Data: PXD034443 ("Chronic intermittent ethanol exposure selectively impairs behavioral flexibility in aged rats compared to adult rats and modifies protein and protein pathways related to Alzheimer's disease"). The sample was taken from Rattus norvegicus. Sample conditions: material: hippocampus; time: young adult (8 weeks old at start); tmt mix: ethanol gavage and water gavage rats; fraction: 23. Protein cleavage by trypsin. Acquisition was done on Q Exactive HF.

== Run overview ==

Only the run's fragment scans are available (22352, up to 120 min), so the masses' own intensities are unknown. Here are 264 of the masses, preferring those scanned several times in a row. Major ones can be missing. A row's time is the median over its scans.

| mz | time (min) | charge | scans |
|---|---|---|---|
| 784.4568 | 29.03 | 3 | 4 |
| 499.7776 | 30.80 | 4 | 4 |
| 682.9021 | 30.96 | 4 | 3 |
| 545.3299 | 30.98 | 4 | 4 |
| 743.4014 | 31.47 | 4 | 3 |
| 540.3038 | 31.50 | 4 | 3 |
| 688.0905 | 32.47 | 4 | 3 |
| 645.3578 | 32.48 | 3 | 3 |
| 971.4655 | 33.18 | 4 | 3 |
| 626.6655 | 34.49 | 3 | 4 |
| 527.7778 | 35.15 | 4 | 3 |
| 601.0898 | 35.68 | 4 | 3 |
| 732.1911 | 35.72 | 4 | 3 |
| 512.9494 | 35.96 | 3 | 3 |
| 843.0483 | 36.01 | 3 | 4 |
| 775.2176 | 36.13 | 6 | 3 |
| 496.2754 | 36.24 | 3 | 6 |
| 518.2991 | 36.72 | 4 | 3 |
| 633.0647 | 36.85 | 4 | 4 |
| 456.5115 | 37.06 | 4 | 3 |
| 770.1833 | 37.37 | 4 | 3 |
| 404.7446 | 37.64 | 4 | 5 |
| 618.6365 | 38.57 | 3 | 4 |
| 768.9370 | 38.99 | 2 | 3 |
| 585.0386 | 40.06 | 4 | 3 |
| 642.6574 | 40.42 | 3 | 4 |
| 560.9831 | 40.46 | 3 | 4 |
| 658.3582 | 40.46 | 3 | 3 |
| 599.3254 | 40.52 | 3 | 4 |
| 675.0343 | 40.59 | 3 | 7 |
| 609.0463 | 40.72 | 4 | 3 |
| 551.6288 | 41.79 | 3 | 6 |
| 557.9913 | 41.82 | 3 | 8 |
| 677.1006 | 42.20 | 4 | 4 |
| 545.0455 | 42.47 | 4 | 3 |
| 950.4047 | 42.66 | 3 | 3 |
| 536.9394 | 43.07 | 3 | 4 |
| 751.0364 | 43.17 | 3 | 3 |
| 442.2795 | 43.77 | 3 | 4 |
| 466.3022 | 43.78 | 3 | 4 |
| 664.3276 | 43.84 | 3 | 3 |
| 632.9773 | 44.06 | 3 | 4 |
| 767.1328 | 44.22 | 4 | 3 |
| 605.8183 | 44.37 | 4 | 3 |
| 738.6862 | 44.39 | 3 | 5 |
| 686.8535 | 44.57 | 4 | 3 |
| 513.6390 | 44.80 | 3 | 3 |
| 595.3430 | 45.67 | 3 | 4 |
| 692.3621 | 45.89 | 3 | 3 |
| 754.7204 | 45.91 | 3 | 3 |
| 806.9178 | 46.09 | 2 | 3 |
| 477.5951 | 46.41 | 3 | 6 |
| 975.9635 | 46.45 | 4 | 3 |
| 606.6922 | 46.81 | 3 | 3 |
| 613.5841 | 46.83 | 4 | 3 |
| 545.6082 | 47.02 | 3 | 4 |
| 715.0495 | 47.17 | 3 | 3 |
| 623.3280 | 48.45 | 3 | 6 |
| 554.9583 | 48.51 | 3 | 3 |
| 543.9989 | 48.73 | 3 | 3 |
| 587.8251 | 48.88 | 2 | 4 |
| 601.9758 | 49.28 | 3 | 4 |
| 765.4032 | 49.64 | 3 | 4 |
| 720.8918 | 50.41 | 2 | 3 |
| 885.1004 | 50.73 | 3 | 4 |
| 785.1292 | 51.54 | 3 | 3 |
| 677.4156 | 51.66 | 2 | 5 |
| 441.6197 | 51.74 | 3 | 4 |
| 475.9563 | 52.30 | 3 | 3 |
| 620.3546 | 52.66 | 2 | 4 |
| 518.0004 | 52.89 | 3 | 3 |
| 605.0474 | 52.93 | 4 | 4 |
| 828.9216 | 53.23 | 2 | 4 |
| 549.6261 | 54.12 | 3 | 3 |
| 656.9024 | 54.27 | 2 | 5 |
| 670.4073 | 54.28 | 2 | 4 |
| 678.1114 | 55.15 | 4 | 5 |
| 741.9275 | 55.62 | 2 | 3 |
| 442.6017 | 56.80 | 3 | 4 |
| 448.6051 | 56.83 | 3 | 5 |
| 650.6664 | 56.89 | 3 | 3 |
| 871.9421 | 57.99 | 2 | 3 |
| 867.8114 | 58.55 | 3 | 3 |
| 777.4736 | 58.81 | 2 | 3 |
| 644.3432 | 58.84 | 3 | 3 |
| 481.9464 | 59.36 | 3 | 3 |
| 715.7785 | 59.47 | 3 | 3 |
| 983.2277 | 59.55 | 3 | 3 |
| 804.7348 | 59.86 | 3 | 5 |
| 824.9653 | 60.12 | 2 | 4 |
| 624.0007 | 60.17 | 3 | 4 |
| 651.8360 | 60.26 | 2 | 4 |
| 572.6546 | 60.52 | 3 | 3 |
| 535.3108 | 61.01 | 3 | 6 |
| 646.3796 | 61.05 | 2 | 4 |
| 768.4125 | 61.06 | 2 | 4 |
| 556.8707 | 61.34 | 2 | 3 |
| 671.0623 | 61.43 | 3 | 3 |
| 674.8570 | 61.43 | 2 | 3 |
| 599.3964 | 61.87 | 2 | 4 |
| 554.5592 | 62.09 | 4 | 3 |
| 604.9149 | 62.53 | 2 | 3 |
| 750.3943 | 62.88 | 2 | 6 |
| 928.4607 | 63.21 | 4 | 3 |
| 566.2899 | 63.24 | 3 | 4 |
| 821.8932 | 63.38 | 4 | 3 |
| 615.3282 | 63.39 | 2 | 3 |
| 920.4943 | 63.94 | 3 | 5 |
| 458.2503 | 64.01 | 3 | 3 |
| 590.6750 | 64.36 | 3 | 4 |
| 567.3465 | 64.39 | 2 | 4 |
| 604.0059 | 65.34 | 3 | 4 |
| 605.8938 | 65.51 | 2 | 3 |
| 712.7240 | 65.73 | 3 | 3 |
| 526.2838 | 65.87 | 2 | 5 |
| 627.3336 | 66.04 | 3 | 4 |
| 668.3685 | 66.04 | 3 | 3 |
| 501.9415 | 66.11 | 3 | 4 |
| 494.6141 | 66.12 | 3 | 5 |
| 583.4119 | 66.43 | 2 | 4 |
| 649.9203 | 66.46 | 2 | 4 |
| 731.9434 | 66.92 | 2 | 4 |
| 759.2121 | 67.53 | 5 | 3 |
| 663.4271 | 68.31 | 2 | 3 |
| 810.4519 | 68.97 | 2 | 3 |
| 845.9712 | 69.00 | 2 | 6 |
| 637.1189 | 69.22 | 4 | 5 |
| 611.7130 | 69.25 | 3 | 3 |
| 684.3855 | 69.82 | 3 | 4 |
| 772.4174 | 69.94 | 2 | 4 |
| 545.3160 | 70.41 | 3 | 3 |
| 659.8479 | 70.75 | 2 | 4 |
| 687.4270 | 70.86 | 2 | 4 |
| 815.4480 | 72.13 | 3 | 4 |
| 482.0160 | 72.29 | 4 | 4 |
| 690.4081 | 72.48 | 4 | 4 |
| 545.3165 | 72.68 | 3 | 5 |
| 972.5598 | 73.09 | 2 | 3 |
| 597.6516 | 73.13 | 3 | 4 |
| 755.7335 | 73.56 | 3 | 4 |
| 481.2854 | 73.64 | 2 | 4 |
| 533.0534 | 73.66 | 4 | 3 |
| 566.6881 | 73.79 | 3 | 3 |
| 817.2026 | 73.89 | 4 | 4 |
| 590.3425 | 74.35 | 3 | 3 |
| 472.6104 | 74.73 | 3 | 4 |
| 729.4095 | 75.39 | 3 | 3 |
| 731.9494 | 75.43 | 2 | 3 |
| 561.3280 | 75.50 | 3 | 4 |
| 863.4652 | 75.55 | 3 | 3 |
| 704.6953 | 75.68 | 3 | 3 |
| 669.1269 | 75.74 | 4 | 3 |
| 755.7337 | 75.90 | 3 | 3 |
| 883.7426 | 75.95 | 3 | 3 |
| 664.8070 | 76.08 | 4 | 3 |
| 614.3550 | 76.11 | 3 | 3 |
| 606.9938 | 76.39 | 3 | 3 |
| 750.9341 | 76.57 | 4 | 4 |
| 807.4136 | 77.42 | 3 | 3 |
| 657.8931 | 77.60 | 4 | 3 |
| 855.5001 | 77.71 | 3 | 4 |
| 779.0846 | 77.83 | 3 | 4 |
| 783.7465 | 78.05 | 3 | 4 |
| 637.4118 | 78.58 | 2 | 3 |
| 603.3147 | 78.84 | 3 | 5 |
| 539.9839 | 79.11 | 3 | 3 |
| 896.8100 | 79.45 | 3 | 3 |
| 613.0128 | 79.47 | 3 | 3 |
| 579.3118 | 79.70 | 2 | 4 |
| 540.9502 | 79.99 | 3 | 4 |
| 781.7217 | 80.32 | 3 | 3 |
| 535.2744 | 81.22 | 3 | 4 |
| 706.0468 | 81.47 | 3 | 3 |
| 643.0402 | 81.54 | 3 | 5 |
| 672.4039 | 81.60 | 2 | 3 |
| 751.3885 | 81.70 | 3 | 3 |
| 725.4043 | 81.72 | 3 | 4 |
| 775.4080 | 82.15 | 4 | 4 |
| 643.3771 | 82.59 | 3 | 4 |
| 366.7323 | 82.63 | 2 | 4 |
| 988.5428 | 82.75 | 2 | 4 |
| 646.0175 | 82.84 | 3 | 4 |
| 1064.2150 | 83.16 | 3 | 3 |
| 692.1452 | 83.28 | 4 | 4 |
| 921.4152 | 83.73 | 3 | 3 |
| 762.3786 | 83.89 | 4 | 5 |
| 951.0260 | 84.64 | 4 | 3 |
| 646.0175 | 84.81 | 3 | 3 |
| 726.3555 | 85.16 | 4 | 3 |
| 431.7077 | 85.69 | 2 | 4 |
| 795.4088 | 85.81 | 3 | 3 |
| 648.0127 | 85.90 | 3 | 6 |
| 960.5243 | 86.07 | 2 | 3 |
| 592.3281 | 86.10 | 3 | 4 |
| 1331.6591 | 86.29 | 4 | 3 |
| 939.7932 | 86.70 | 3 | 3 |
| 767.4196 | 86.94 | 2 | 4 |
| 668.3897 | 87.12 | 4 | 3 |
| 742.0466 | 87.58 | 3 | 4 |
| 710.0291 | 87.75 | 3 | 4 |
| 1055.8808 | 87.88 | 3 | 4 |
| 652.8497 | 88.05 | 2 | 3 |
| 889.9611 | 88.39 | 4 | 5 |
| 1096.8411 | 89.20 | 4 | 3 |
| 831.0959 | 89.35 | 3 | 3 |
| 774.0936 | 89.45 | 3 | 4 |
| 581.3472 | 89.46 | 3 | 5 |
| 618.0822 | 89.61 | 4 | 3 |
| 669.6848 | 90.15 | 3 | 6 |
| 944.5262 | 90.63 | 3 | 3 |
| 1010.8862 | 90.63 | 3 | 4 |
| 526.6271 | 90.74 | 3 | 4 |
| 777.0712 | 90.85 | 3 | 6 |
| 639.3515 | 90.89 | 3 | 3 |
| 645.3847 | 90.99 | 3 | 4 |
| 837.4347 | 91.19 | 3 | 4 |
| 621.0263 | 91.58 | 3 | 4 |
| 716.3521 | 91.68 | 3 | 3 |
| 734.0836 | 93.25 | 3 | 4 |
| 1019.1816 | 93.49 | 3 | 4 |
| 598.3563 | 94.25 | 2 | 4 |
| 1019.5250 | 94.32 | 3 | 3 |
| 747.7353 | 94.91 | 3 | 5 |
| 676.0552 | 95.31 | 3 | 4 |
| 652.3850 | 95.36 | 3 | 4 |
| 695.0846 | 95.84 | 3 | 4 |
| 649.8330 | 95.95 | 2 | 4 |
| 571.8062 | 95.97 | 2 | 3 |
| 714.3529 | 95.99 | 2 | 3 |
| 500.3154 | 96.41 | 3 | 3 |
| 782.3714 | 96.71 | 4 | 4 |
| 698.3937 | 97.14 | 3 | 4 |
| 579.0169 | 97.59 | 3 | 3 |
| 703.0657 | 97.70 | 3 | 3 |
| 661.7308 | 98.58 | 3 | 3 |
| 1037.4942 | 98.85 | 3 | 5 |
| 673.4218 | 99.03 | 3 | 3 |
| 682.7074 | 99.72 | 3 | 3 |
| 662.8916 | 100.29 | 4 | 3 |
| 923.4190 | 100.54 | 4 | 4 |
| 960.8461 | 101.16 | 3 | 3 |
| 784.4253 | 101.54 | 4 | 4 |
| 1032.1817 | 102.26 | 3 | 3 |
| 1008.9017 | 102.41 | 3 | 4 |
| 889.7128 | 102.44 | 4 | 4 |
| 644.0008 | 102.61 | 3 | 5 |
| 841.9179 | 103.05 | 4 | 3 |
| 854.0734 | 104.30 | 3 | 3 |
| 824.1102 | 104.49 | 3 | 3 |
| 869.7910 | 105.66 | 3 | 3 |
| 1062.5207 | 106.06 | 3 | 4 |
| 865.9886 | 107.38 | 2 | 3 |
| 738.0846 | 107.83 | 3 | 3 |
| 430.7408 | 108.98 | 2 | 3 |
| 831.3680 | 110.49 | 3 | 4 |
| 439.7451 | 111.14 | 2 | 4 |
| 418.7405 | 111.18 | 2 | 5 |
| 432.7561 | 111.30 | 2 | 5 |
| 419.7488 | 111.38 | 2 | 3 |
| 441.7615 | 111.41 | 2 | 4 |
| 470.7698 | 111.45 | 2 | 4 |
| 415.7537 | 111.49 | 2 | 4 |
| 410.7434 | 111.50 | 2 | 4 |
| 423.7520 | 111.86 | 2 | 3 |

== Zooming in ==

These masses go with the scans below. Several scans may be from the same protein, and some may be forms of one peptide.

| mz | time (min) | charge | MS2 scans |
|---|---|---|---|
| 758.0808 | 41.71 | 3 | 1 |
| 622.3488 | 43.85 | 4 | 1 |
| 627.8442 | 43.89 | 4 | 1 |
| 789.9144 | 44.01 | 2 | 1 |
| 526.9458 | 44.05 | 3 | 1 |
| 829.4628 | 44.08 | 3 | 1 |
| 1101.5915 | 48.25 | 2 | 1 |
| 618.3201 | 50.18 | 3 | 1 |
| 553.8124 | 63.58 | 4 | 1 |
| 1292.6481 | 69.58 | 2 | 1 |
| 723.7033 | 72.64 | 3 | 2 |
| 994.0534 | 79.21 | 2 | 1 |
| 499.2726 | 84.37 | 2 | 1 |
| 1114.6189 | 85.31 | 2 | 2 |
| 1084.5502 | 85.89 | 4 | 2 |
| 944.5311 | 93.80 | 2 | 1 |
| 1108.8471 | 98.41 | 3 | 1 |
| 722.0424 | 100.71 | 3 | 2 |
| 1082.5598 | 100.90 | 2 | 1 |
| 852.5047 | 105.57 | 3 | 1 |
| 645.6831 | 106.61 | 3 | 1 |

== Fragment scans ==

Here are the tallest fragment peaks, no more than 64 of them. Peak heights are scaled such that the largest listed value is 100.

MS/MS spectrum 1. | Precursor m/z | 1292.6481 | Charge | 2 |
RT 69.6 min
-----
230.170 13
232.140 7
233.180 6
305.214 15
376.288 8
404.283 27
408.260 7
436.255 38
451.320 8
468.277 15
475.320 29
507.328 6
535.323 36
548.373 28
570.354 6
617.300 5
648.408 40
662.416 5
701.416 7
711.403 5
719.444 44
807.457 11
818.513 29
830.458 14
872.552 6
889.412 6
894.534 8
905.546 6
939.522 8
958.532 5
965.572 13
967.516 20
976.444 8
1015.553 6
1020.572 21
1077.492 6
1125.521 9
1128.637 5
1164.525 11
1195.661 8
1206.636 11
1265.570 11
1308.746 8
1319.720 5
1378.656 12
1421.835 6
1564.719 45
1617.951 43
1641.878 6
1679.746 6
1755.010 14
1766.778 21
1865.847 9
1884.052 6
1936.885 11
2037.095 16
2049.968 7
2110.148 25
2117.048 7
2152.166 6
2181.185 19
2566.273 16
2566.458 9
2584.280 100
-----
Interpreted peaks:
* 232.140 = y2 +GR
* 617.300 = y6
* 889.412 = y9 +GSQ
* 976.444 = y10 +S
* 1077.492 = y11 +T
* 1164.525 = y12 +S
* 1265.570 = y13 +T
* 1378.656 = y14 +L
* 1564.719 = y16 +GE
* 1679.746 = y17 +D
* 1766.778 = y18 +S
* 1865.847 = y19 +V
* 1936.885 = y20 +A
* 2049.968 = y21 +L
* 436.255 = b1 +[TMTpro]-M
* 535.323 = b2 +V
* 648.408 = b3 +L
* 719.444 = b4 +A
* 818.513 = b5 +V
* 905.546 = b6 +S
* 1020.572 = b7 +D
* 1206.636 = b9 +GE
* 1319.720 = b10 +L
* 408.260 = a1
* 507.328 = a2
* 2584.280 = precursor
* 305.214 = cleaved tag
Candidate sequences:
1) [TMTpro]-MVLAVSDGELTSTSGSQAQGEGR (99%)

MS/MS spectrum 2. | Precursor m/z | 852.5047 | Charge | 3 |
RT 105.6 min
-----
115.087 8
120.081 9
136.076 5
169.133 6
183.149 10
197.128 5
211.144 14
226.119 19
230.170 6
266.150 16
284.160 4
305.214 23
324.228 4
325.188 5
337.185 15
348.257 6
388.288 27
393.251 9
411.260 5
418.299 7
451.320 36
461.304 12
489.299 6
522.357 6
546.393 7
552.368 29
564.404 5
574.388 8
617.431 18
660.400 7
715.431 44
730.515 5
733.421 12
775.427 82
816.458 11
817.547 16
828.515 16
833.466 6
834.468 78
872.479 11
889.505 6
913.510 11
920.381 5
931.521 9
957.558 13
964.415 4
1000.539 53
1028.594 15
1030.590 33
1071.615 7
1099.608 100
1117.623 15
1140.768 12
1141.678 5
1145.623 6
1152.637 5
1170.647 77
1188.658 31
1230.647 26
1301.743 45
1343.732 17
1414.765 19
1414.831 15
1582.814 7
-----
Interpreted peaks:
* 451.320 = y1 +K[TMTpro]
* 552.368 = y2 +T
* 715.431 = y3 +Y
* 828.515 = y4 +I
* 957.558 = y5 +E
* 1028.594 = y6 +A
* 1141.678 = y7 +L
* 489.299 = b2 +[TMTpro]-PS
* 733.421 = b4 +PF
* 834.468 = b5 +T
* 931.521 = b6 +P
* 1030.590 = b7 +V
* 1117.623 = b8 +S
* 1188.658 = b9 +A
* 1301.743 = b10 +L
* 1414.831 = b11 +L
* 816.458 = b5-H2O
* 913.510 = b6-H2O
* 1099.608 = b8-H2O
* 1170.647 = b9-H2O
* 461.304 = a2
* 169.133 = PV-CO internal
* 197.128 = PV internal
* 266.150 = PVS-H2O internal
* 284.160 = PVS internal
* 120.081 = Imm-F
* 136.076 = Imm-Y
* 305.214 = cleaved tag
Candidate sequences:
1) [TMTpro]-PSPFTPVSALLLAEIYTK[TMTpro] (99%)

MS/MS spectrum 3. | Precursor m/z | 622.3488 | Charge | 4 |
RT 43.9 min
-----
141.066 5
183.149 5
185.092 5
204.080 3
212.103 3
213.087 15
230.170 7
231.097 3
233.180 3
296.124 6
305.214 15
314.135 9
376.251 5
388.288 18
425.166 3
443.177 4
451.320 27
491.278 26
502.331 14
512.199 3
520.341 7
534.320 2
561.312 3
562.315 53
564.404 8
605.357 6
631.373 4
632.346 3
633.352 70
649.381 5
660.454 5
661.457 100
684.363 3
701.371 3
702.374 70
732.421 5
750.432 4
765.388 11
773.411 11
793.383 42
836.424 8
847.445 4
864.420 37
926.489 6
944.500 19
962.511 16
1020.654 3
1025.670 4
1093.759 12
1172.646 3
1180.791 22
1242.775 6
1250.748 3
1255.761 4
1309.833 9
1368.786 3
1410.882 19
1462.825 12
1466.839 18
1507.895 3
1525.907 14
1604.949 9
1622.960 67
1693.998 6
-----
Interpreted peaks:
* 451.320 = y1 +K[TMTpro]
* 564.404 = y2 +I
* 661.457 = y3 +P
* 1093.759 = y4 +K[TMTpro]
* 1180.791 = y5 +S
* 1309.833 = y6 +E
* 1410.882 = y7 +T
* 1525.907 = y8 +D
* 1622.960 = y9 +P
* 1693.998 = y10 +A
* 376.251 = b1 +[TMTpro]-A
* 491.278 = b2 +D
* 562.315 = b3 +A
* 633.352 = b4 +A
* 793.383 = b5 +C[Carbamidomethyl]
* 864.420 = b6 +A
* 1507.895 = y8-H2O
* 1604.949 = y9-H2O
* 534.320 = a3
* 605.357 = a4
* 765.388 = a5
* 836.424 = a6
* 185.092 = PD-CO internal
* 213.087 = PD internal
* 231.097 = TE internal
* 296.124 = PDT-H2O internal
* 314.135 = PDT internal
* 443.177 = PDTE internal
* 502.331 = SK[TMTpro]-H2O internal
* 520.341 = SK[TMTpro] internal
* 631.373 = ESK[TMTpro]-H2O internal
* 649.381 = ESK[TMTpro] internal
* 750.432 = TESK[TMTpro] internal
* 962.511 = PDTESK[TMTpro] internal
* 305.214 = cleaved tag
Candidate sequences:
1) [TMTpro]-ADAAC[Carbamidomethyl]APDTESK[TMTpro]PIK[TMTpro] (99%)

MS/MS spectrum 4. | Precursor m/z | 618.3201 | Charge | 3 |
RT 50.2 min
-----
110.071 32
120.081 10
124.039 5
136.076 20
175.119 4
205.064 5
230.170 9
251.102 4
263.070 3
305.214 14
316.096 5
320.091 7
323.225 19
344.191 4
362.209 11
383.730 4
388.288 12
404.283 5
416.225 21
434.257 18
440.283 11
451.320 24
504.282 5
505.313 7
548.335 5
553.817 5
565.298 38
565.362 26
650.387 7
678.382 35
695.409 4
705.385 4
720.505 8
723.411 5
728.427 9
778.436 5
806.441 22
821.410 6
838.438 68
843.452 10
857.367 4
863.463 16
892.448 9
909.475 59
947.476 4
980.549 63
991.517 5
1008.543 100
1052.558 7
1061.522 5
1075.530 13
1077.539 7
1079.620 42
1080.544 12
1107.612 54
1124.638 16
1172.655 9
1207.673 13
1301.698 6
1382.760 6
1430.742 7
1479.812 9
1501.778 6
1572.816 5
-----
Interpreted peaks:
* 451.320 = y1 +K[TMTpro]
* 565.362 = y2 +N
* 728.427 = y3 +Y
* 843.452 = y4 +D
* 434.257 = b1 +[TMTpro]-E
* 565.298 = b2 +M
* 678.382 = b3 +L
* 806.441 = b4 +Q
* 863.463 = b5 +G
* 548.335 = y2-NH3
* 1061.522 = b7-CH4SO
* 650.387 = a3
* 320.091 = GM[Oxidation]D internal
* 136.076 = Imm-Y
* 305.214 = cleaved tag
Candidate sequences:
1) [TMTpro]-EMLQGM[Oxidation]DYNK[TMTpro] (99%)

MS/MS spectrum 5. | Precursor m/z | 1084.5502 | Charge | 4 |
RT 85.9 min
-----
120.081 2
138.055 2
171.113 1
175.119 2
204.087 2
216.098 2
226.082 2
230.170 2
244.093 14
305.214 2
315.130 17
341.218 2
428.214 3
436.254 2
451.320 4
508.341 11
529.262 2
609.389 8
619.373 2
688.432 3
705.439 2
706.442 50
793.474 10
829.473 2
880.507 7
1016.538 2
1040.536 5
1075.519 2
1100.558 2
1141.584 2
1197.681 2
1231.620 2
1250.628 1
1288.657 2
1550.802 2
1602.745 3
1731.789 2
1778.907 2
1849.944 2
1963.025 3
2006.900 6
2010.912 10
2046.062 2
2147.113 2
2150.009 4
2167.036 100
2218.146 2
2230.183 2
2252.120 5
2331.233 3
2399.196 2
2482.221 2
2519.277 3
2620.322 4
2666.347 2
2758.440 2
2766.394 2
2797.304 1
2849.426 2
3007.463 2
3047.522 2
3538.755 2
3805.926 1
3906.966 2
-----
Interpreted peaks:
* 451.320 = y1 +K[TMTpro]
* 508.341 = y2 +G
* 609.389 = y3 +T
* 706.442 = y4 +P
* 793.474 = y5 +S
* 880.507 = y6 +S
* 1040.536 = y7 +C[Carbamidomethyl]
* 1141.584 = y8 +T
* 1288.657 = y9 +F
* 1250.628 = y30(3+)
* 244.093 = b2 +NE
* 315.130 = b3 +A
* 428.214 = b4 +I
* 529.262 = b5 +T
* 2758.440 = b24
* 3047.522 = b27 +SSD
* 688.432 = y4-H2O
* 226.082 = b2-H2O
* 216.098 = a2
* 171.113 = GI internal
* 829.473 = PDSPK[TMTpro] internal
* 120.081 = Imm-F
* 305.214 = cleaved tag
Candidate sequences:
1) NEAITGPLPDSPK[TMTpro]PMGIDHAIDALSSDFTC[Carbamidomethyl]SSPTGK[TMTpro] (90%)

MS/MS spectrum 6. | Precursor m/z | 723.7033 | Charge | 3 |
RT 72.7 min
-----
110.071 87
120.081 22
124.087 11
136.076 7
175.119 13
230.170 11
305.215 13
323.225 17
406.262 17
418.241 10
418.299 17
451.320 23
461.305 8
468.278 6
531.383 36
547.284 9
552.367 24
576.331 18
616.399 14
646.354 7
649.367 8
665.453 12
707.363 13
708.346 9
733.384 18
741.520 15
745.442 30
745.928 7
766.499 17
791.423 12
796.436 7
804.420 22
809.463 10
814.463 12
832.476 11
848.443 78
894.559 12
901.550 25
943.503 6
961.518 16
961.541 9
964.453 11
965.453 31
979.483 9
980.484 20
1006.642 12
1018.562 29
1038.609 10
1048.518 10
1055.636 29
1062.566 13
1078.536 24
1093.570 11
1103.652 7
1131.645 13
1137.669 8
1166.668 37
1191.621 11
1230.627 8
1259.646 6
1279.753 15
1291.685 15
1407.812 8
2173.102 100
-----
Interpreted peaks:
* 175.119 = y1 +R
* 418.241 = y4 +GVS
* 547.284 = y5 +E
* 646.354 = y6 +V
* 733.384 = y7 +S
* 804.420 = y8 +A
* 964.453 = y9 +C[Carbamidomethyl]
* 461.305 = b2 +[TMTpro]-GV
* 576.331 = b3 +D
* 791.423 = b5 +SQ
* 848.443 = b6 +G
* 979.483 = b7 +M
* 305.215 = cleaved tag
Candidate sequences:
1) [TMTpro]-GVDSQGMLLC[Carbamidomethyl]ASVEGVSR (99%)

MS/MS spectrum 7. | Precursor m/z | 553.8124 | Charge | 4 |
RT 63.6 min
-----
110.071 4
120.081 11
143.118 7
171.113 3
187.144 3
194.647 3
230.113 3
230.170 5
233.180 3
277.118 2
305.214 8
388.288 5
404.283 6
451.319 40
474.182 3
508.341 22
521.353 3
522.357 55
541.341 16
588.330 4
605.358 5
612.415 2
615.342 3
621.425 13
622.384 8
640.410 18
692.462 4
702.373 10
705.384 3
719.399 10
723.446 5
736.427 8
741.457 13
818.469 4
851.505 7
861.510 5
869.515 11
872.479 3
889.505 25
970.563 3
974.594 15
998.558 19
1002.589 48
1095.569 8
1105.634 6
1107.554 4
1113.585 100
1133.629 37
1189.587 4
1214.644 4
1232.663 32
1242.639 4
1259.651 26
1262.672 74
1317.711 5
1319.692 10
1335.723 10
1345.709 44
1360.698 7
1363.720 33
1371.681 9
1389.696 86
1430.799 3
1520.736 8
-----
Interpreted peaks:
* 451.319 = y1 +K[TMTpro]
* 508.341 = y2 +G
* 622.384 = y3 +N
* 736.427 = y4 +N
* 705.384 = b3 +[TMTpro]-RDE
* 818.469 = b4 +I
* 889.505 = b5 +A
* 1002.589 = b6 +I
* 1133.629 = b7 +M
* 1262.672 = b8 +E
* 1363.720 = b9 +T
* 605.358 = y3-NH3
* 719.399 = y4-NH3
* 872.479 = b5-NH3
* 1345.709 = b9-H2O
* 861.510 = a5
* 974.594 = a6
* 1105.634 = a7
* 1335.723 = a9
* 305.214 = cleaved tag
Candidate sequences:
1) [TMTpro]-RDEIAIMETINNGK[TMTpro] (99%)

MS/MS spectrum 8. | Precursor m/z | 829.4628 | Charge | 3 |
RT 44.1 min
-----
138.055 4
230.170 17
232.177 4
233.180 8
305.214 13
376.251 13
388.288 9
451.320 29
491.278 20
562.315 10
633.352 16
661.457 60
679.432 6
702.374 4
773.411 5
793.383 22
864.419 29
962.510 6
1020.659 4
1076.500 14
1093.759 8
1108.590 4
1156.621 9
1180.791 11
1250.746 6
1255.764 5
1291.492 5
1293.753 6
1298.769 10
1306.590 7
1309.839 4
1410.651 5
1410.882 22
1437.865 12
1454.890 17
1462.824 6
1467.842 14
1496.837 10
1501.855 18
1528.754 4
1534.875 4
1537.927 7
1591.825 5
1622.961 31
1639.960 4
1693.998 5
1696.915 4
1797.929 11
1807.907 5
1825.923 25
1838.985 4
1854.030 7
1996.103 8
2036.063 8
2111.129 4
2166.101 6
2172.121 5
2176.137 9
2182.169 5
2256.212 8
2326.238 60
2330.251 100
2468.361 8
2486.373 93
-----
The same neutral mass as scan 3, at another charge and at about the same time. The peaks in common include scan 3's y1, y3, y4, y5, y6, y7, y9 and y10.
Interpreted peaks:
* 451.320 = y1 +K[TMTpro]
* 661.457 = y3 +PI
* 1093.759 = y4 +K[TMTpro]
* 1180.791 = y5 +S
* 1309.839 = y6 +E
* 1410.882 = y7 +T
* 1622.961 = y9 +PD
* 1693.998 = y10 +A
* 1854.030 = y11 +C[Carbamidomethyl]
* 1996.103 = y13 +AA
* 2111.129 = y14 +D
* 376.251 = b1 +[TMTpro]-A
* 491.278 = b2 +D
* 562.315 = b3 +A
* 633.352 = b4 +A
* 793.383 = b5 +C[Carbamidomethyl]
* 864.419 = b6 +A
* 1076.500 = b8 +PD
* 1306.590 = b10 +TE
* 1825.923 = b12 +SK[TMTpro]
* 2036.063 = b14 +PI
* 1807.907 = b12-H2O
* 1797.929 = a12
* 2486.373 = precursor
* 962.510 = PDTESK[TMTpro] internal
* 305.214 = cleaved tag
Candidate sequences:
1) [TMTpro]-ADAAC[Carbamidomethyl]APDTESK[TMTpro]PIK[TMTpro] (99%)

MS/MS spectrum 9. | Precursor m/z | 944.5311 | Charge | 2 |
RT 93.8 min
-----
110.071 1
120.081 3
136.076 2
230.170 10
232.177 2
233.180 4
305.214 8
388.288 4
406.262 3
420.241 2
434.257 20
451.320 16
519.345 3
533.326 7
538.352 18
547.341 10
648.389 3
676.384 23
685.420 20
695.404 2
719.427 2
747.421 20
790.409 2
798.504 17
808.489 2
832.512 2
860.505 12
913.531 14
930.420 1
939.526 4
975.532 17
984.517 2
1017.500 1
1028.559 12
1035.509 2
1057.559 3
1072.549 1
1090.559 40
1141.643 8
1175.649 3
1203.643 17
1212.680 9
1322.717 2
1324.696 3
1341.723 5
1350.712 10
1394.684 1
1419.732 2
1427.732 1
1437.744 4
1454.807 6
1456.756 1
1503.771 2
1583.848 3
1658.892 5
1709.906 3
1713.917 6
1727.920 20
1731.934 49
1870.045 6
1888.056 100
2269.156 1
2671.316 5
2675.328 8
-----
Interpreted peaks:
* 451.320 = y1 +K[TMTpro]
* 538.352 = y2 +S
* 685.420 = y3 +F
* 798.504 = y4 +I
* 913.531 = y5 +D
* 1028.559 = y6 +D
* 1141.643 = y7 +L
* 1212.680 = y8 +A
* 1341.723 = y9 +E
* 1454.807 = y10 +L
* 434.257 = b1 +[TMTpro]-E
* 547.341 = b2 +L
* 676.384 = b3 +E
* 747.421 = b4 +A
* 860.505 = b5 +L
* 975.532 = b6 +D
* 1090.559 = b7 +D
* 1203.643 = b8 +I
* 1350.712 = b9 +F
* 1437.744 = b10 +S
* 1324.696 = y9-NH3
* 1072.549 = b7-H2O
* 1419.732 = b10-H2O
* 406.262 = a1
* 519.345 = a2
* 648.389 = a3
* 719.427 = a4
* 832.512 = a5
* 1175.649 = a8
* 1322.717 = a9
* 1888.056 = precursor
* 120.081 = Imm-F
* 305.214 = cleaved tag
Candidate sequences:
1) [TMTpro]-ELEALDDIFSK[TMTpro] (99%)

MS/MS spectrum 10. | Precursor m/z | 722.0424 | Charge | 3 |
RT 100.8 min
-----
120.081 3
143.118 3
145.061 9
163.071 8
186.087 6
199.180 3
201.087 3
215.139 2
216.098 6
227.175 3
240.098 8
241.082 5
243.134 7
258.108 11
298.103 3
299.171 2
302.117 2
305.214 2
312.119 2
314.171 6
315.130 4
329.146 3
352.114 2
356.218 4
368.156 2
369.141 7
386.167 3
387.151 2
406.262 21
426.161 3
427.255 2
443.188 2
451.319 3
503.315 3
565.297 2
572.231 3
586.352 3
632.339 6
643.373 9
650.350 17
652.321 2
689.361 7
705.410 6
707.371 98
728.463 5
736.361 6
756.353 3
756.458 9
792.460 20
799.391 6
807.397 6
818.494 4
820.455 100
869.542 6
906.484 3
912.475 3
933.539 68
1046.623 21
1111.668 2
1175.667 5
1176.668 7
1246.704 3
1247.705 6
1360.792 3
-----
Interpreted peaks:
* 163.071 = y2 +GS
* 406.262 = b1 +[TMTpro]-T
* 503.315 = b2 +P
* 650.350 = b3 +M[Oxidation]
* 707.371 = b4 +G
* 820.455 = b5 +L
* 933.539 = b6 +L
* 1046.623 = b7 +L
* 1175.667 = b8 +E
* 1246.704 = b9 +A
* 145.061 = y2-H2O
* 216.098 = y3-H2O
* 586.352 = b3-CH4SO
* 632.339 = b3-H2O
* 643.373 = b4-CH4SO
* 689.361 = b4-H2O
* 756.458 = b5-CH4SO
* 869.542 = b6-CH4SO
* 1111.668 = b8-CH4SO
* 792.460 = a5
* 186.087 = GQ internal
* 199.180 = LL-CO internal
* 201.087 = EA internal
* 215.139 = LE-CO internal
* 227.175 = LL internal
* 240.098 = QE-H2O internal
* 243.134 = LE internal
* 258.108 = QE internal
* 299.171 = LGQ internal
* 302.117 = PM[Oxidation]G internal
* 314.171 = LEA internal
* 315.130 = GQE internal
* 329.146 = QEA internal
* 356.218 = LLE internal
* 368.156 = QEQ-H2O internal
* 369.141 = EQE-H2O internal
* 386.167 = QEQ internal
* 387.151 = EQE internal
* 427.255 = LLEA internal
* 443.188 = GQEQ internal
* 305.214 = cleaved tag
* 1176.668 = b8 M+1
Candidate sequences:
1) [TMTpro]-TPM[Oxidation]GLLLEALGQEQEAGS (99%)

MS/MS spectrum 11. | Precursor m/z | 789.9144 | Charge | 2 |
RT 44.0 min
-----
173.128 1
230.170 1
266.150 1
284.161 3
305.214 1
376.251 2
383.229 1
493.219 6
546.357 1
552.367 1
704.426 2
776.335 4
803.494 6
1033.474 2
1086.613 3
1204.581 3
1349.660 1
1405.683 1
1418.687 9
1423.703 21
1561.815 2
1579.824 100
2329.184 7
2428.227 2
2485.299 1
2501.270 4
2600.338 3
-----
Interpreted peaks:
* 493.219 = y4
* 776.335 = y7 +PAD
* 1033.474 = y10 +SAV
* 376.251 = b1 +[TMTpro]-A
* 546.357 = b3 +GL
* 704.426 = b5 +SA
* 803.494 = b6 +V
* 1086.613 = b9 +PAD
* 305.214 = cleaved tag
Candidate sequences:
1) [TMTpro]-AGLSAVPADAC[Carbamidomethyl]SR (90%)

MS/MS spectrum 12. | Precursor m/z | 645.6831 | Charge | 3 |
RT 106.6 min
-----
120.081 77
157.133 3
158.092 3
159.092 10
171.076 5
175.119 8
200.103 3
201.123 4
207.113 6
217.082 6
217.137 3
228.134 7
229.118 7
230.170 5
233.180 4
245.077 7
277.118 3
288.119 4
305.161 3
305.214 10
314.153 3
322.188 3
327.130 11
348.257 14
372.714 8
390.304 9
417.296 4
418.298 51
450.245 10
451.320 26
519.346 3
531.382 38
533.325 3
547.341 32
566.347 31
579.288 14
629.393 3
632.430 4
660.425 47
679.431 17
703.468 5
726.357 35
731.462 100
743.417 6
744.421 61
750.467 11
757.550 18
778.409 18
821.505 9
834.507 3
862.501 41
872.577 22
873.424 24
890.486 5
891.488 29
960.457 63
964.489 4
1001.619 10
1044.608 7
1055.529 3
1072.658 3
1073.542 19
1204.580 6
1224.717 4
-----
Interpreted peaks:
* 175.119 = y1 +R
* 322.188 = y2 +F
* 450.245 = y3 +Q
* 579.288 = y4 +E
* 726.357 = y5 +F
* 873.424 = y6 +F
* 960.457 = y7 +S
* 1073.542 = y8 +L
* 1204.580 = y9 +M
* 418.298 = b1 +[TMTpro]-L
* 547.341 = b2 +E
* 660.425 = b3 +L
* 731.462 = b4 +A
* 862.501 = b5 +M
* 158.092 = y1-NH3
* 305.161 = y2-NH3
* 1055.529 = y8-H2O
* 1044.608 = b7-H2O
* 390.304 = a1
* 519.346 = a2
* 632.430 = a3
* 703.468 = a4
* 834.507 = a5
* 201.123 = LS internal
* 277.118 = FE internal
* 120.081 = Imm-F
* 305.214 = cleaved tag
Candidate sequences:
1) [TMTpro]-LELAMLSFFEQFR (99%)

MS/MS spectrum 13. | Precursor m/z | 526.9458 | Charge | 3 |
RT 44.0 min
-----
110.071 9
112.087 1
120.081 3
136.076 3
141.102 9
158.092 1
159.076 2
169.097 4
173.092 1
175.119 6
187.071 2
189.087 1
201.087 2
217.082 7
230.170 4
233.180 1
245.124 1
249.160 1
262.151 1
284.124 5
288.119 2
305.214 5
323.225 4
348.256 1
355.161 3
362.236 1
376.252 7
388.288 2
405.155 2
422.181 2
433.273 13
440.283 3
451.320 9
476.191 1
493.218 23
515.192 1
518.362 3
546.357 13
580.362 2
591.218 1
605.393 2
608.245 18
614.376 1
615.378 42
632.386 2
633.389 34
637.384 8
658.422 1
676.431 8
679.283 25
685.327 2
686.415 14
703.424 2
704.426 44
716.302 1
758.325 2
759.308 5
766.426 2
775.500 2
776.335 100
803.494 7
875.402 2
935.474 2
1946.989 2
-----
The same neutral mass as scan 11, in a different charge state and at about the same time. Recurring here: that scan's b1, b3, b5, b6, y4 and y7.
Interpreted peaks:
* 175.119 = y1 +R
* 262.151 = y2 +S
* 422.181 = y3 +C[Carbamidomethyl]
* 493.218 = y4 +A
* 608.245 = y5 +D
* 679.283 = y6 +A
* 776.335 = y7 +P
* 875.402 = y8 +V
* 376.252 = b1 +[TMTpro]-A
* 433.273 = b2 +G
* 546.357 = b3 +L
* 633.389 = b4 +S
* 704.426 = b5 +A
* 803.494 = b6 +V
* 158.092 = y1-NH3
* 245.124 = y2-NH3
* 405.155 = y3-NH3
* 476.191 = y4-NH3
* 591.218 = y5-NH3
* 758.325 = y7-H2O
* 759.308 = y7-NH3
* 615.378 = b4-H2O
* 686.415 = b5-H2O
* 348.256 = a1
* 518.362 = a3
* 605.393 = a4
* 676.431 = a5
* 775.500 = a6
* 141.102 = PA-CO internal
* 159.076 = SA internal
* 169.097 = PA internal
* 187.071 = AD internal
* 284.124 = PAD internal
* 355.161 = PADA internal
* 515.192 = PADAC[Carbamidomethyl] internal
* 112.087 = Imm-R-NH3
* 305.214 = cleaved tag
Candidate sequences:
1) [TMTpro]-AGLSAVPADAC[Carbamidomethyl]SR (99%)

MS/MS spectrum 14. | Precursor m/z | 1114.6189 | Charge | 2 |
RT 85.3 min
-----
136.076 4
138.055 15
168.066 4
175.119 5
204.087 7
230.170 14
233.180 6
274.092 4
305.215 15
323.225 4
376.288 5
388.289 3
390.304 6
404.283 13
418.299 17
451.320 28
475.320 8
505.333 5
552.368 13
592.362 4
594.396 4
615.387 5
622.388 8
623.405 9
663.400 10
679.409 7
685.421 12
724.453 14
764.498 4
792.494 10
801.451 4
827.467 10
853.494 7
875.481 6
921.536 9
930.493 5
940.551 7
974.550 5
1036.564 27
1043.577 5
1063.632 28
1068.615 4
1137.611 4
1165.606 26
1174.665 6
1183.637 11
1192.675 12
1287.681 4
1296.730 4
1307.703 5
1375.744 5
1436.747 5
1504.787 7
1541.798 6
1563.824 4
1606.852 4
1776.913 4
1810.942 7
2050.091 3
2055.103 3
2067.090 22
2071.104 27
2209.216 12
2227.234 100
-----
Interpreted peaks:
* 451.320 = y1 +K[TMTpro]
* 552.368 = y2 +T
* 623.405 = y3 +A
* 724.453 = y4 +T
* 853.494 = y5 +E
* 1063.632 = y7 +PL
* 1192.675 = y8 +E
* 1307.703 = y9 +D
* 1436.747 = y10 +E
* 1606.852 = y12 +GL
* 1810.942 = y14 +GF
* 418.299 = b1 +[TMTpro]-L
* 475.320 = b2 +G
* 622.388 = b3 +F
* 679.409 = b4 +G
* 792.494 = b5 +L
* 921.536 = b6 +E
* 1036.564 = b7 +D
* 1165.606 = b8 +E
* 1375.744 = b10 +PL
* 1504.787 = b11 +E
* 1174.665 = y8-H2O
* 390.304 = a1
* 594.396 = a3
* 764.498 = a5
* 1137.611 = a8
* 305.215 = cleaved tag
Candidate sequences:
1) [TMTpro]-LGFGLEDEPLETATK[TMTpro] (99%)

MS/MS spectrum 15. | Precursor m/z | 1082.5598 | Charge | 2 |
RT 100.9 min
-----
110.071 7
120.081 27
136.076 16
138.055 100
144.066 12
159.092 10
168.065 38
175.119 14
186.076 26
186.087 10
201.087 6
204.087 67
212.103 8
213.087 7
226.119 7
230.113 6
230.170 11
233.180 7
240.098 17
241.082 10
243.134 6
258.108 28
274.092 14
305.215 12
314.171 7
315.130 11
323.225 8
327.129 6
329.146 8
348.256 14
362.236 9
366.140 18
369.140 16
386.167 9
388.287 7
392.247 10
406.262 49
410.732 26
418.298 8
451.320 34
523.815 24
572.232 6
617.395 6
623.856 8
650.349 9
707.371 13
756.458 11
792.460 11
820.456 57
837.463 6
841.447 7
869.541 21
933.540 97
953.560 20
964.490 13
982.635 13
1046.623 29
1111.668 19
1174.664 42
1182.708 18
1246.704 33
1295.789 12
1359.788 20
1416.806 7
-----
The same neutral mass as scan 10, at another charge and at about the same time. Shared peaks include scan 10's b1, b3, b4, b5, b6, b7 and b9.
Interpreted peaks:
* 406.262 = b1 +[TMTpro]-T
* 650.349 = b3 +PM[Oxidation]
* 707.371 = b4 +G
* 820.456 = b5 +L
* 933.540 = b6 +L
* 1046.623 = b7 +L
* 1246.704 = b9 +EA
* 1359.788 = b10 +L
* 1416.806 = b11 +G
* 756.458 = b5-CH4SO
* 869.541 = b6-CH4SO
* 1111.668 = b8-CH4SO
* 1182.708 = b9-CH4SO
* 1295.789 = b10-CH4SO
* 792.460 = a5
* 240.098 = EAG-H2O internal
* 258.108 = EAG internal
* 314.171 = LEA internal
* 315.130 = GQE internal
* 329.146 = QEA internal
* 386.167 = QEQ internal
* 305.215 = cleaved tag
Candidate sequences:
1) [TMTpro]-TPM[Oxidation]GLLLEALGQEQEAGS (99%)

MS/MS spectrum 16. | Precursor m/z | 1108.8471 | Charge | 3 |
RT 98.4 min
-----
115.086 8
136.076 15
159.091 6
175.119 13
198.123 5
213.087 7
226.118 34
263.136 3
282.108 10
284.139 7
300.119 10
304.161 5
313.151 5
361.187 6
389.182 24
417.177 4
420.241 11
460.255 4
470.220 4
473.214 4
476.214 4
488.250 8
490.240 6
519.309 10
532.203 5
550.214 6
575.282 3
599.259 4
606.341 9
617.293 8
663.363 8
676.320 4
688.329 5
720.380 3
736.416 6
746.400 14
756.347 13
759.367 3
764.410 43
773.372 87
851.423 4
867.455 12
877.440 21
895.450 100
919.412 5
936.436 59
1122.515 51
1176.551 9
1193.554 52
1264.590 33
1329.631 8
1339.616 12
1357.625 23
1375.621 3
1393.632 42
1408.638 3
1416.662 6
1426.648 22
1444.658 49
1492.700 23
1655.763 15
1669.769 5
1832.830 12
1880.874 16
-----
Interpreted peaks:
* 175.119 = y1 +R
* 304.161 = y2 +E
* 490.240 = y3 +W
* 676.320 = y4 +W
* 773.372 = y5 +P
* 936.436 = y6 +Y
* 1122.515 = y7 +W
* 1193.554 = y8 +A
* 1264.590 = y9 +A
* 1393.632 = y10 +E
* 1492.700 = y11 +V
* 1655.763 = y12 +Y
* 1880.874 = y14 +PQ
* 420.241 = b1 +[TMTpro]-D
* 519.309 = b2 +V
* 606.341 = b3 +S
* 663.363 = b4 +G
* 764.410 = b5 +T
* 895.450 = b6 +M
* 1357.625 = b10
* 1444.658 = b11 +S
* 1669.769 = b13 +PQ
* 1832.830 = b14 +Y
* 473.214 = y3-NH3
* 756.347 = y5-NH3
* 919.412 = y6-NH3
* 1375.621 = y10-H2O
* 746.400 = b5-H2O
* 877.440 = b6-H2O
* 1176.551 = b9-H2O
* 1339.616 = b10-H2O
* 1426.648 = b11-H2O
* 736.416 = a5
* 867.455 = a6
* 1329.631 = a10
* 1416.662 = a11
* 198.123 = PQ-CO internal
* 213.087 = PD internal
* 226.118 = PQ internal
* 282.108 = PDS-H2O internal
* 284.139 = PW internal
* 300.119 = PDS internal
* 313.151 = SPQ internal
* 389.182 = PQY internal
* 470.220 = PWW internal
* 476.214 = YSPQ internal
* 488.250 = PQYV internal
* 550.214 = PDSYS internal
* 599.259 = PWWE internal
* 617.293 = PQYVE internal
* 688.329 = PQYVEA internal
* 136.076 = Imm-Y
* 159.091 = Imm-W
Candidate sequences:
1) [TMTpro]-DVSGTMPDSYSPQYVEAAWYPWWER (99%)

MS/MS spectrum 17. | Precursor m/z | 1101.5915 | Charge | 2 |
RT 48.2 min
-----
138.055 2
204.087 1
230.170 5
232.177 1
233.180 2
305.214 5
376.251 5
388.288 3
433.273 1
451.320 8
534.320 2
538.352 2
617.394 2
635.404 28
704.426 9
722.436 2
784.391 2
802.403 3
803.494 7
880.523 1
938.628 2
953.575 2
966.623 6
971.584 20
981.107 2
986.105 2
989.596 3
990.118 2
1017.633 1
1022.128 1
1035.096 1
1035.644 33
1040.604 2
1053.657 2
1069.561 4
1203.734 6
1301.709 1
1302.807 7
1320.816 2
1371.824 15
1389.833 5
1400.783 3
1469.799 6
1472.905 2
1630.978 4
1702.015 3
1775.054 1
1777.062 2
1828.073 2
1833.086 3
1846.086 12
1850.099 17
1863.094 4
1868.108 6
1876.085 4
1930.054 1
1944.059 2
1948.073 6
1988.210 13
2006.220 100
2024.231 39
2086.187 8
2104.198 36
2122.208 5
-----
Interpreted peaks: none made
Candidate sequences: unassigned

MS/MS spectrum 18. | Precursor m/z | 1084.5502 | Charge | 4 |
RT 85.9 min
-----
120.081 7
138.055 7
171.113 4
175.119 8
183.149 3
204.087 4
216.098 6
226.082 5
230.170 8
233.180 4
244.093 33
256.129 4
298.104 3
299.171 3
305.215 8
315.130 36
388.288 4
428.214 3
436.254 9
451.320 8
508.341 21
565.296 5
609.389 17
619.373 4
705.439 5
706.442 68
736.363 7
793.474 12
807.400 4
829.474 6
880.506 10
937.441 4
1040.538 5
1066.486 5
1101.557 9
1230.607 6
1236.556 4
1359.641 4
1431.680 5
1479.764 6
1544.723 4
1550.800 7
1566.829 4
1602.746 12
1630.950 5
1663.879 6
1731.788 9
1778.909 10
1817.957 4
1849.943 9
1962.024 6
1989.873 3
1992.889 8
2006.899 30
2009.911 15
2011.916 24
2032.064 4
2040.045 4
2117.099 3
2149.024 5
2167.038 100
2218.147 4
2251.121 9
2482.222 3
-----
Same precursor as scan 5 and at about the same time. Recurring here: scan 5's b4, y1, y2, y3, y4, y5, y6 and y7.
Interpreted peaks:
* 451.320 = y1 +K[TMTpro]
* 508.341 = y2 +G
* 609.389 = y3 +T
* 706.442 = y4 +P
* 793.474 = y5 +S
* 880.506 = y6 +S
* 1040.538 = y7 +C[Carbamidomethyl]
* 244.093 = b2 +NE
* 315.130 = b3 +A
* 428.214 = b4 +I
* 226.082 = b2-H2O
* 298.104 = b3-NH3
* 216.098 = a2
* 256.129 = TGP internal
* 829.474 = PDSPK[TMTpro] internal
* 120.081 = Imm-F
* 305.215 = cleaved tag
Candidate sequences:
1) NEAITGPLPDSPK[TMTpro]PMGIDHAIDALSSDFTC[Carbamidomethyl]SSPTGK[TMTpro] (90%)

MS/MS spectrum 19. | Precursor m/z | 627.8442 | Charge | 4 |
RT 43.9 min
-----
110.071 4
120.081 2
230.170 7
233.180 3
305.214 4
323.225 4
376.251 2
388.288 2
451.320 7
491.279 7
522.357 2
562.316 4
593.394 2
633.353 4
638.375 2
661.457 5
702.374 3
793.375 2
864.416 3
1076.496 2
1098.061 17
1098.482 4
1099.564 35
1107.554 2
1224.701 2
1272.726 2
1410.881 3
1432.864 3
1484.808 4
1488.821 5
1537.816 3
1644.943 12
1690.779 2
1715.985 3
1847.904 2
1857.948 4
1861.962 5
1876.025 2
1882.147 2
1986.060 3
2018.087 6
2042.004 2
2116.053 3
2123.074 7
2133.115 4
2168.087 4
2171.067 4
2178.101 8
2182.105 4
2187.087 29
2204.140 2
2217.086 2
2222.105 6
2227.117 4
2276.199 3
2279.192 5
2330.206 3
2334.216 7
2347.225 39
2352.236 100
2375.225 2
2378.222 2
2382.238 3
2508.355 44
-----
Against scan 8, the neutral mass is about 21.98 Da heavier. Recurring here: scan 8's b1, b2, b3, b4, b6, y1, y3 and y7. Moved by the same mass: that scan's b8 to 1098.482, b12 to 1847.904, y9 to 1644.943, y10 to 1715.985, y11 to 1876.025.
Interpreted peaks:
* 451.320 = y1 +K[TMTpro]
* 661.457 = y3 +PI
* 1410.881 = y7
* 1644.943 = y9 +PD[Cation:Na]
* 1715.985 = y10 +A
* 1876.025 = y11 +C[Carbamidomethyl]
* 2018.087 = y13 +AA
* 2133.115 = y14 +D
* 376.251 = b1 +[TMTpro]-A
* 491.279 = b2 +D
* 562.316 = b3 +A
* 633.353 = b4 +A
* 864.416 = b6 +C[Carbamidomethyl]A
* 1098.482 = b8 +PD[Cation:Na]
* 1847.904 = b12
* 2508.355 = precursor
* 305.214 = cleaved tag
Candidate sequences:
1) [TMTpro]-ADAAC[Carbamidomethyl]APDTESK[TMTpro]PIK[TMTpro], carrying a sodium ion in place of a proton (+21.982 Da) at an undetermined site (90%)

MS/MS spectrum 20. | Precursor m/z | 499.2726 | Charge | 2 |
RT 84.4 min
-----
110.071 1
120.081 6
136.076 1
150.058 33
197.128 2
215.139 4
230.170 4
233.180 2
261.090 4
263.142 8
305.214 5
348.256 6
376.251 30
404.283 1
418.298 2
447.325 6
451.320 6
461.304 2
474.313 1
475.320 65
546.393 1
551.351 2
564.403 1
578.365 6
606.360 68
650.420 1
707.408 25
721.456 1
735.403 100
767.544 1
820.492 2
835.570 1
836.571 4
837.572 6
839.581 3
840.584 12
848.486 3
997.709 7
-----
Interpreted peaks: none made
Candidate sequences: no confident match

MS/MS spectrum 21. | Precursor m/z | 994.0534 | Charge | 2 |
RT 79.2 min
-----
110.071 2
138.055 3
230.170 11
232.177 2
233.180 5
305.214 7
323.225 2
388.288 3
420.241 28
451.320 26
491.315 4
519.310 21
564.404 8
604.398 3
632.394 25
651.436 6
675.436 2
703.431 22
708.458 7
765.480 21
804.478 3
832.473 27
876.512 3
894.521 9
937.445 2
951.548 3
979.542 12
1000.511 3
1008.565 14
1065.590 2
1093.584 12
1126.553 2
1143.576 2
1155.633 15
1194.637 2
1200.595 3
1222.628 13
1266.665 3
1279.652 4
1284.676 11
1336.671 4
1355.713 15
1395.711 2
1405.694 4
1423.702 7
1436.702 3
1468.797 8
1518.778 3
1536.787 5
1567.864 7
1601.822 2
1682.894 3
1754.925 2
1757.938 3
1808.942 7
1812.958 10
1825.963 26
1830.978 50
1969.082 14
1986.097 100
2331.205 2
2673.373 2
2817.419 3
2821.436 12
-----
Interpreted peaks:
* 451.320 = y1 +K[TMTpro]
* 564.404 = y2 +L
* 651.436 = y3 +S
* 708.458 = y4 +G
* 765.480 = y5 +G
* 894.521 = y6 +E
* 1008.565 = y7 +N
* 1155.633 = y8 +F
* 1284.676 = y9 +E
* 1355.713 = y10 +A
* 1468.797 = y11 +L
* 1567.864 = y12 +V
* 420.241 = b1 +[TMTpro]-D
* 519.310 = b2 +V
* 632.394 = b3 +L
* 703.431 = b4 +A
* 832.473 = b5 +E
* 979.542 = b6 +F
* 1093.584 = b7 +N
* 1222.628 = b8 +E
* 1279.652 = b9 +G
* 1336.671 = b10 +G
* 1423.702 = b11 +S
* 1536.787 = b12 +L
* 876.512 = y6-H2O
* 1266.665 = y9-H2O
* 1405.694 = b11-H2O
* 1518.778 = b12-H2O
* 491.315 = a2
* 604.398 = a3
* 675.436 = a4
* 804.478 = a5
* 951.548 = a6
* 1065.590 = a7
* 1194.637 = a8
* 1395.711 = a11
* 305.214 = cleaved tag
Candidate sequences:
1) [TMTpro]-DVLAEFNEGGSLK[TMTpro] (99%)

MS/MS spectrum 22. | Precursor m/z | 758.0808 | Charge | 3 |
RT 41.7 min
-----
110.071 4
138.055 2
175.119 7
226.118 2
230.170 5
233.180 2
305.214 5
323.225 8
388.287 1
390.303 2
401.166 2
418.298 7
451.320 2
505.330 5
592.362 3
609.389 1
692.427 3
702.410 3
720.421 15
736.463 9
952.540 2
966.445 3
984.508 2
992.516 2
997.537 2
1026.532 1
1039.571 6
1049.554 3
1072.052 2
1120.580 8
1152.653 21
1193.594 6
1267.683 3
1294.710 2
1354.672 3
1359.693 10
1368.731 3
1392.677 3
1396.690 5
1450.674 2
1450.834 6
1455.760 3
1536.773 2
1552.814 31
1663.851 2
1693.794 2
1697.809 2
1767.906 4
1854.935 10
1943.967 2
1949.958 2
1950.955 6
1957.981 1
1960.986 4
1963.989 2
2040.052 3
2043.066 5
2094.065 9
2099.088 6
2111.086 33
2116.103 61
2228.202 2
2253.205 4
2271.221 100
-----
Interpreted peaks:
* 175.119 = y1 +R
* 736.463 = y3 +K[TMTpro]E
* 952.540 = y5 +TD
* 1039.571 = y6 +S
* 1152.653 = y7 +I
* 1267.683 = y8 +D
* 1368.731 = y9 +T
* 1455.760 = y10 +S
* 1552.814 = y11 +P
* 1767.906 = y13 +SQ
* 1854.935 = y14 +S
* 418.298 = b1 +[TMTpro]-L
* 505.330 = b2 +S
* 592.362 = b3 +S
* 720.421 = b4 +Q
* 1120.580 = b8
* 1536.773 = b12
* 1049.554 = b14(2+) +K[TMTpro]E
* 1663.851 = y12-NH3
* 702.410 = b4-H2O
* 390.303 = a1
* 692.427 = a4
* 401.166 = PSTD internal
* 305.214 = cleaved tag
Candidate sequences:
1) [TMTpro]-LSSQPSTDISTDK[TMTpro]ER (99%)

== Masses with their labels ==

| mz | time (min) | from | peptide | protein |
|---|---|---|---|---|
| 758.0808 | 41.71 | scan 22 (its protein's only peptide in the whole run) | [TMTpro]-LSSQPSTDISTDK[TMTpro]ER | Bod1l1 (rests on one peptide) |
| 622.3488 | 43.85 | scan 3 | [TMTpro]-ADAAC[Carbamidomethyl]APDTESK[TMTpro]PIK[TMTpro] | Dgkg |
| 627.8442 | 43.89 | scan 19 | [TMTpro]-ADAAC[Carbamidomethyl]APDTESK[TMTpro]PIK[TMTpro] + a sodium ion in place of a proton (+21.982 Da) (site open) | Dgkg |
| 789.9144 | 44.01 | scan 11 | [TMTpro]-AGLSAVPADAC[Carbamidomethyl]SR | Cmas |
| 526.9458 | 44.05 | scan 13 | [TMTpro]-AGLSAVPADAC[Carbamidomethyl]SR | Cmas |
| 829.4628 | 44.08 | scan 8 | [TMTpro]-ADAAC[Carbamidomethyl]APDTESK[TMTpro]PIK[TMTpro] | Dgkg |
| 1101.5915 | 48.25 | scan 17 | no label | - |
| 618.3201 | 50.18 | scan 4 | [TMTpro]-EMLQGM[Oxidation]DYNK[TMTpro] | Dgkg |
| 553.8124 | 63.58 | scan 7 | [TMTpro]-RDEIAIMETINNGK[TMTpro] | Aldh9a1 |
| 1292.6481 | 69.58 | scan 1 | [TMTpro]-MVLAVSDGELTSTSGSQAQGEGR | Rgs14 |
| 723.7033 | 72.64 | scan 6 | [TMTpro]-GVDSQGMLLC[Carbamidomethyl]ASVEGVSR | Yars1 |
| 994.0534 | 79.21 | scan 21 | [TMTpro]-DVLAEFNEGGSLK[TMTpro] | Dgkg |
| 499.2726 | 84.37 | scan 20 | no label | - |
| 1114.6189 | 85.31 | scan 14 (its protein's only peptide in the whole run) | [TMTpro]-LGFGLEDEPLETATK[TMTpro] | Erlin2 (rests on one peptide) |
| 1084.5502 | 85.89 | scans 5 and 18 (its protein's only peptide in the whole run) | NEAITGPLPDSPK[TMTpro]PMGIDHAIDALSSDFTC[Carbamidomethyl]SSPTGK[TMTpro] | Cast (rests on one peptide) |
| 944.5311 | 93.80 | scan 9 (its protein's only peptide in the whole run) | [TMTpro]-ELEALDDIFSK[TMTpro] | Nenf (rests on one peptide) |
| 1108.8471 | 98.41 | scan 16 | [TMTpro]-DVSGTMPDSYSPQYVEAAWYPWWER | Vars1 |
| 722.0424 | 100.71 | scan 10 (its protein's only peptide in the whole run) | [TMTpro]-TPM[Oxidation]GLLLEALGQEQEAGS | Praf2 (rests on one peptide) |
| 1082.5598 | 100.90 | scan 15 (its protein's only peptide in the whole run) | [TMTpro]-TPM[Oxidation]GLLLEALGQEQEAGS | Praf2 (rests on one peptide) |
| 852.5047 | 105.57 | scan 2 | [TMTpro]-PSPFTPVSALLLAEIYTK[TMTpro] | Aldh9a1 |
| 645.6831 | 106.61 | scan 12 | [TMTpro]-LELAMLSFFEQFR | Xpo7 |

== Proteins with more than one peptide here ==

- Scans 2 and 7: 2 peptides of 4-trimethylaminobutyraldehyde dehydrogenase (Aldh9a1, Q9JLJ3). These scans cover residues 88-101 and 181-198 of its 494 residues.
- Scans 3, 4, 8, 19 and 21: 3 peptides of Diacylglycerol kinase gamma (Dgkg, P49620). These scans cover residues 30-42, 113-127 and 224-233 of its 788 residues.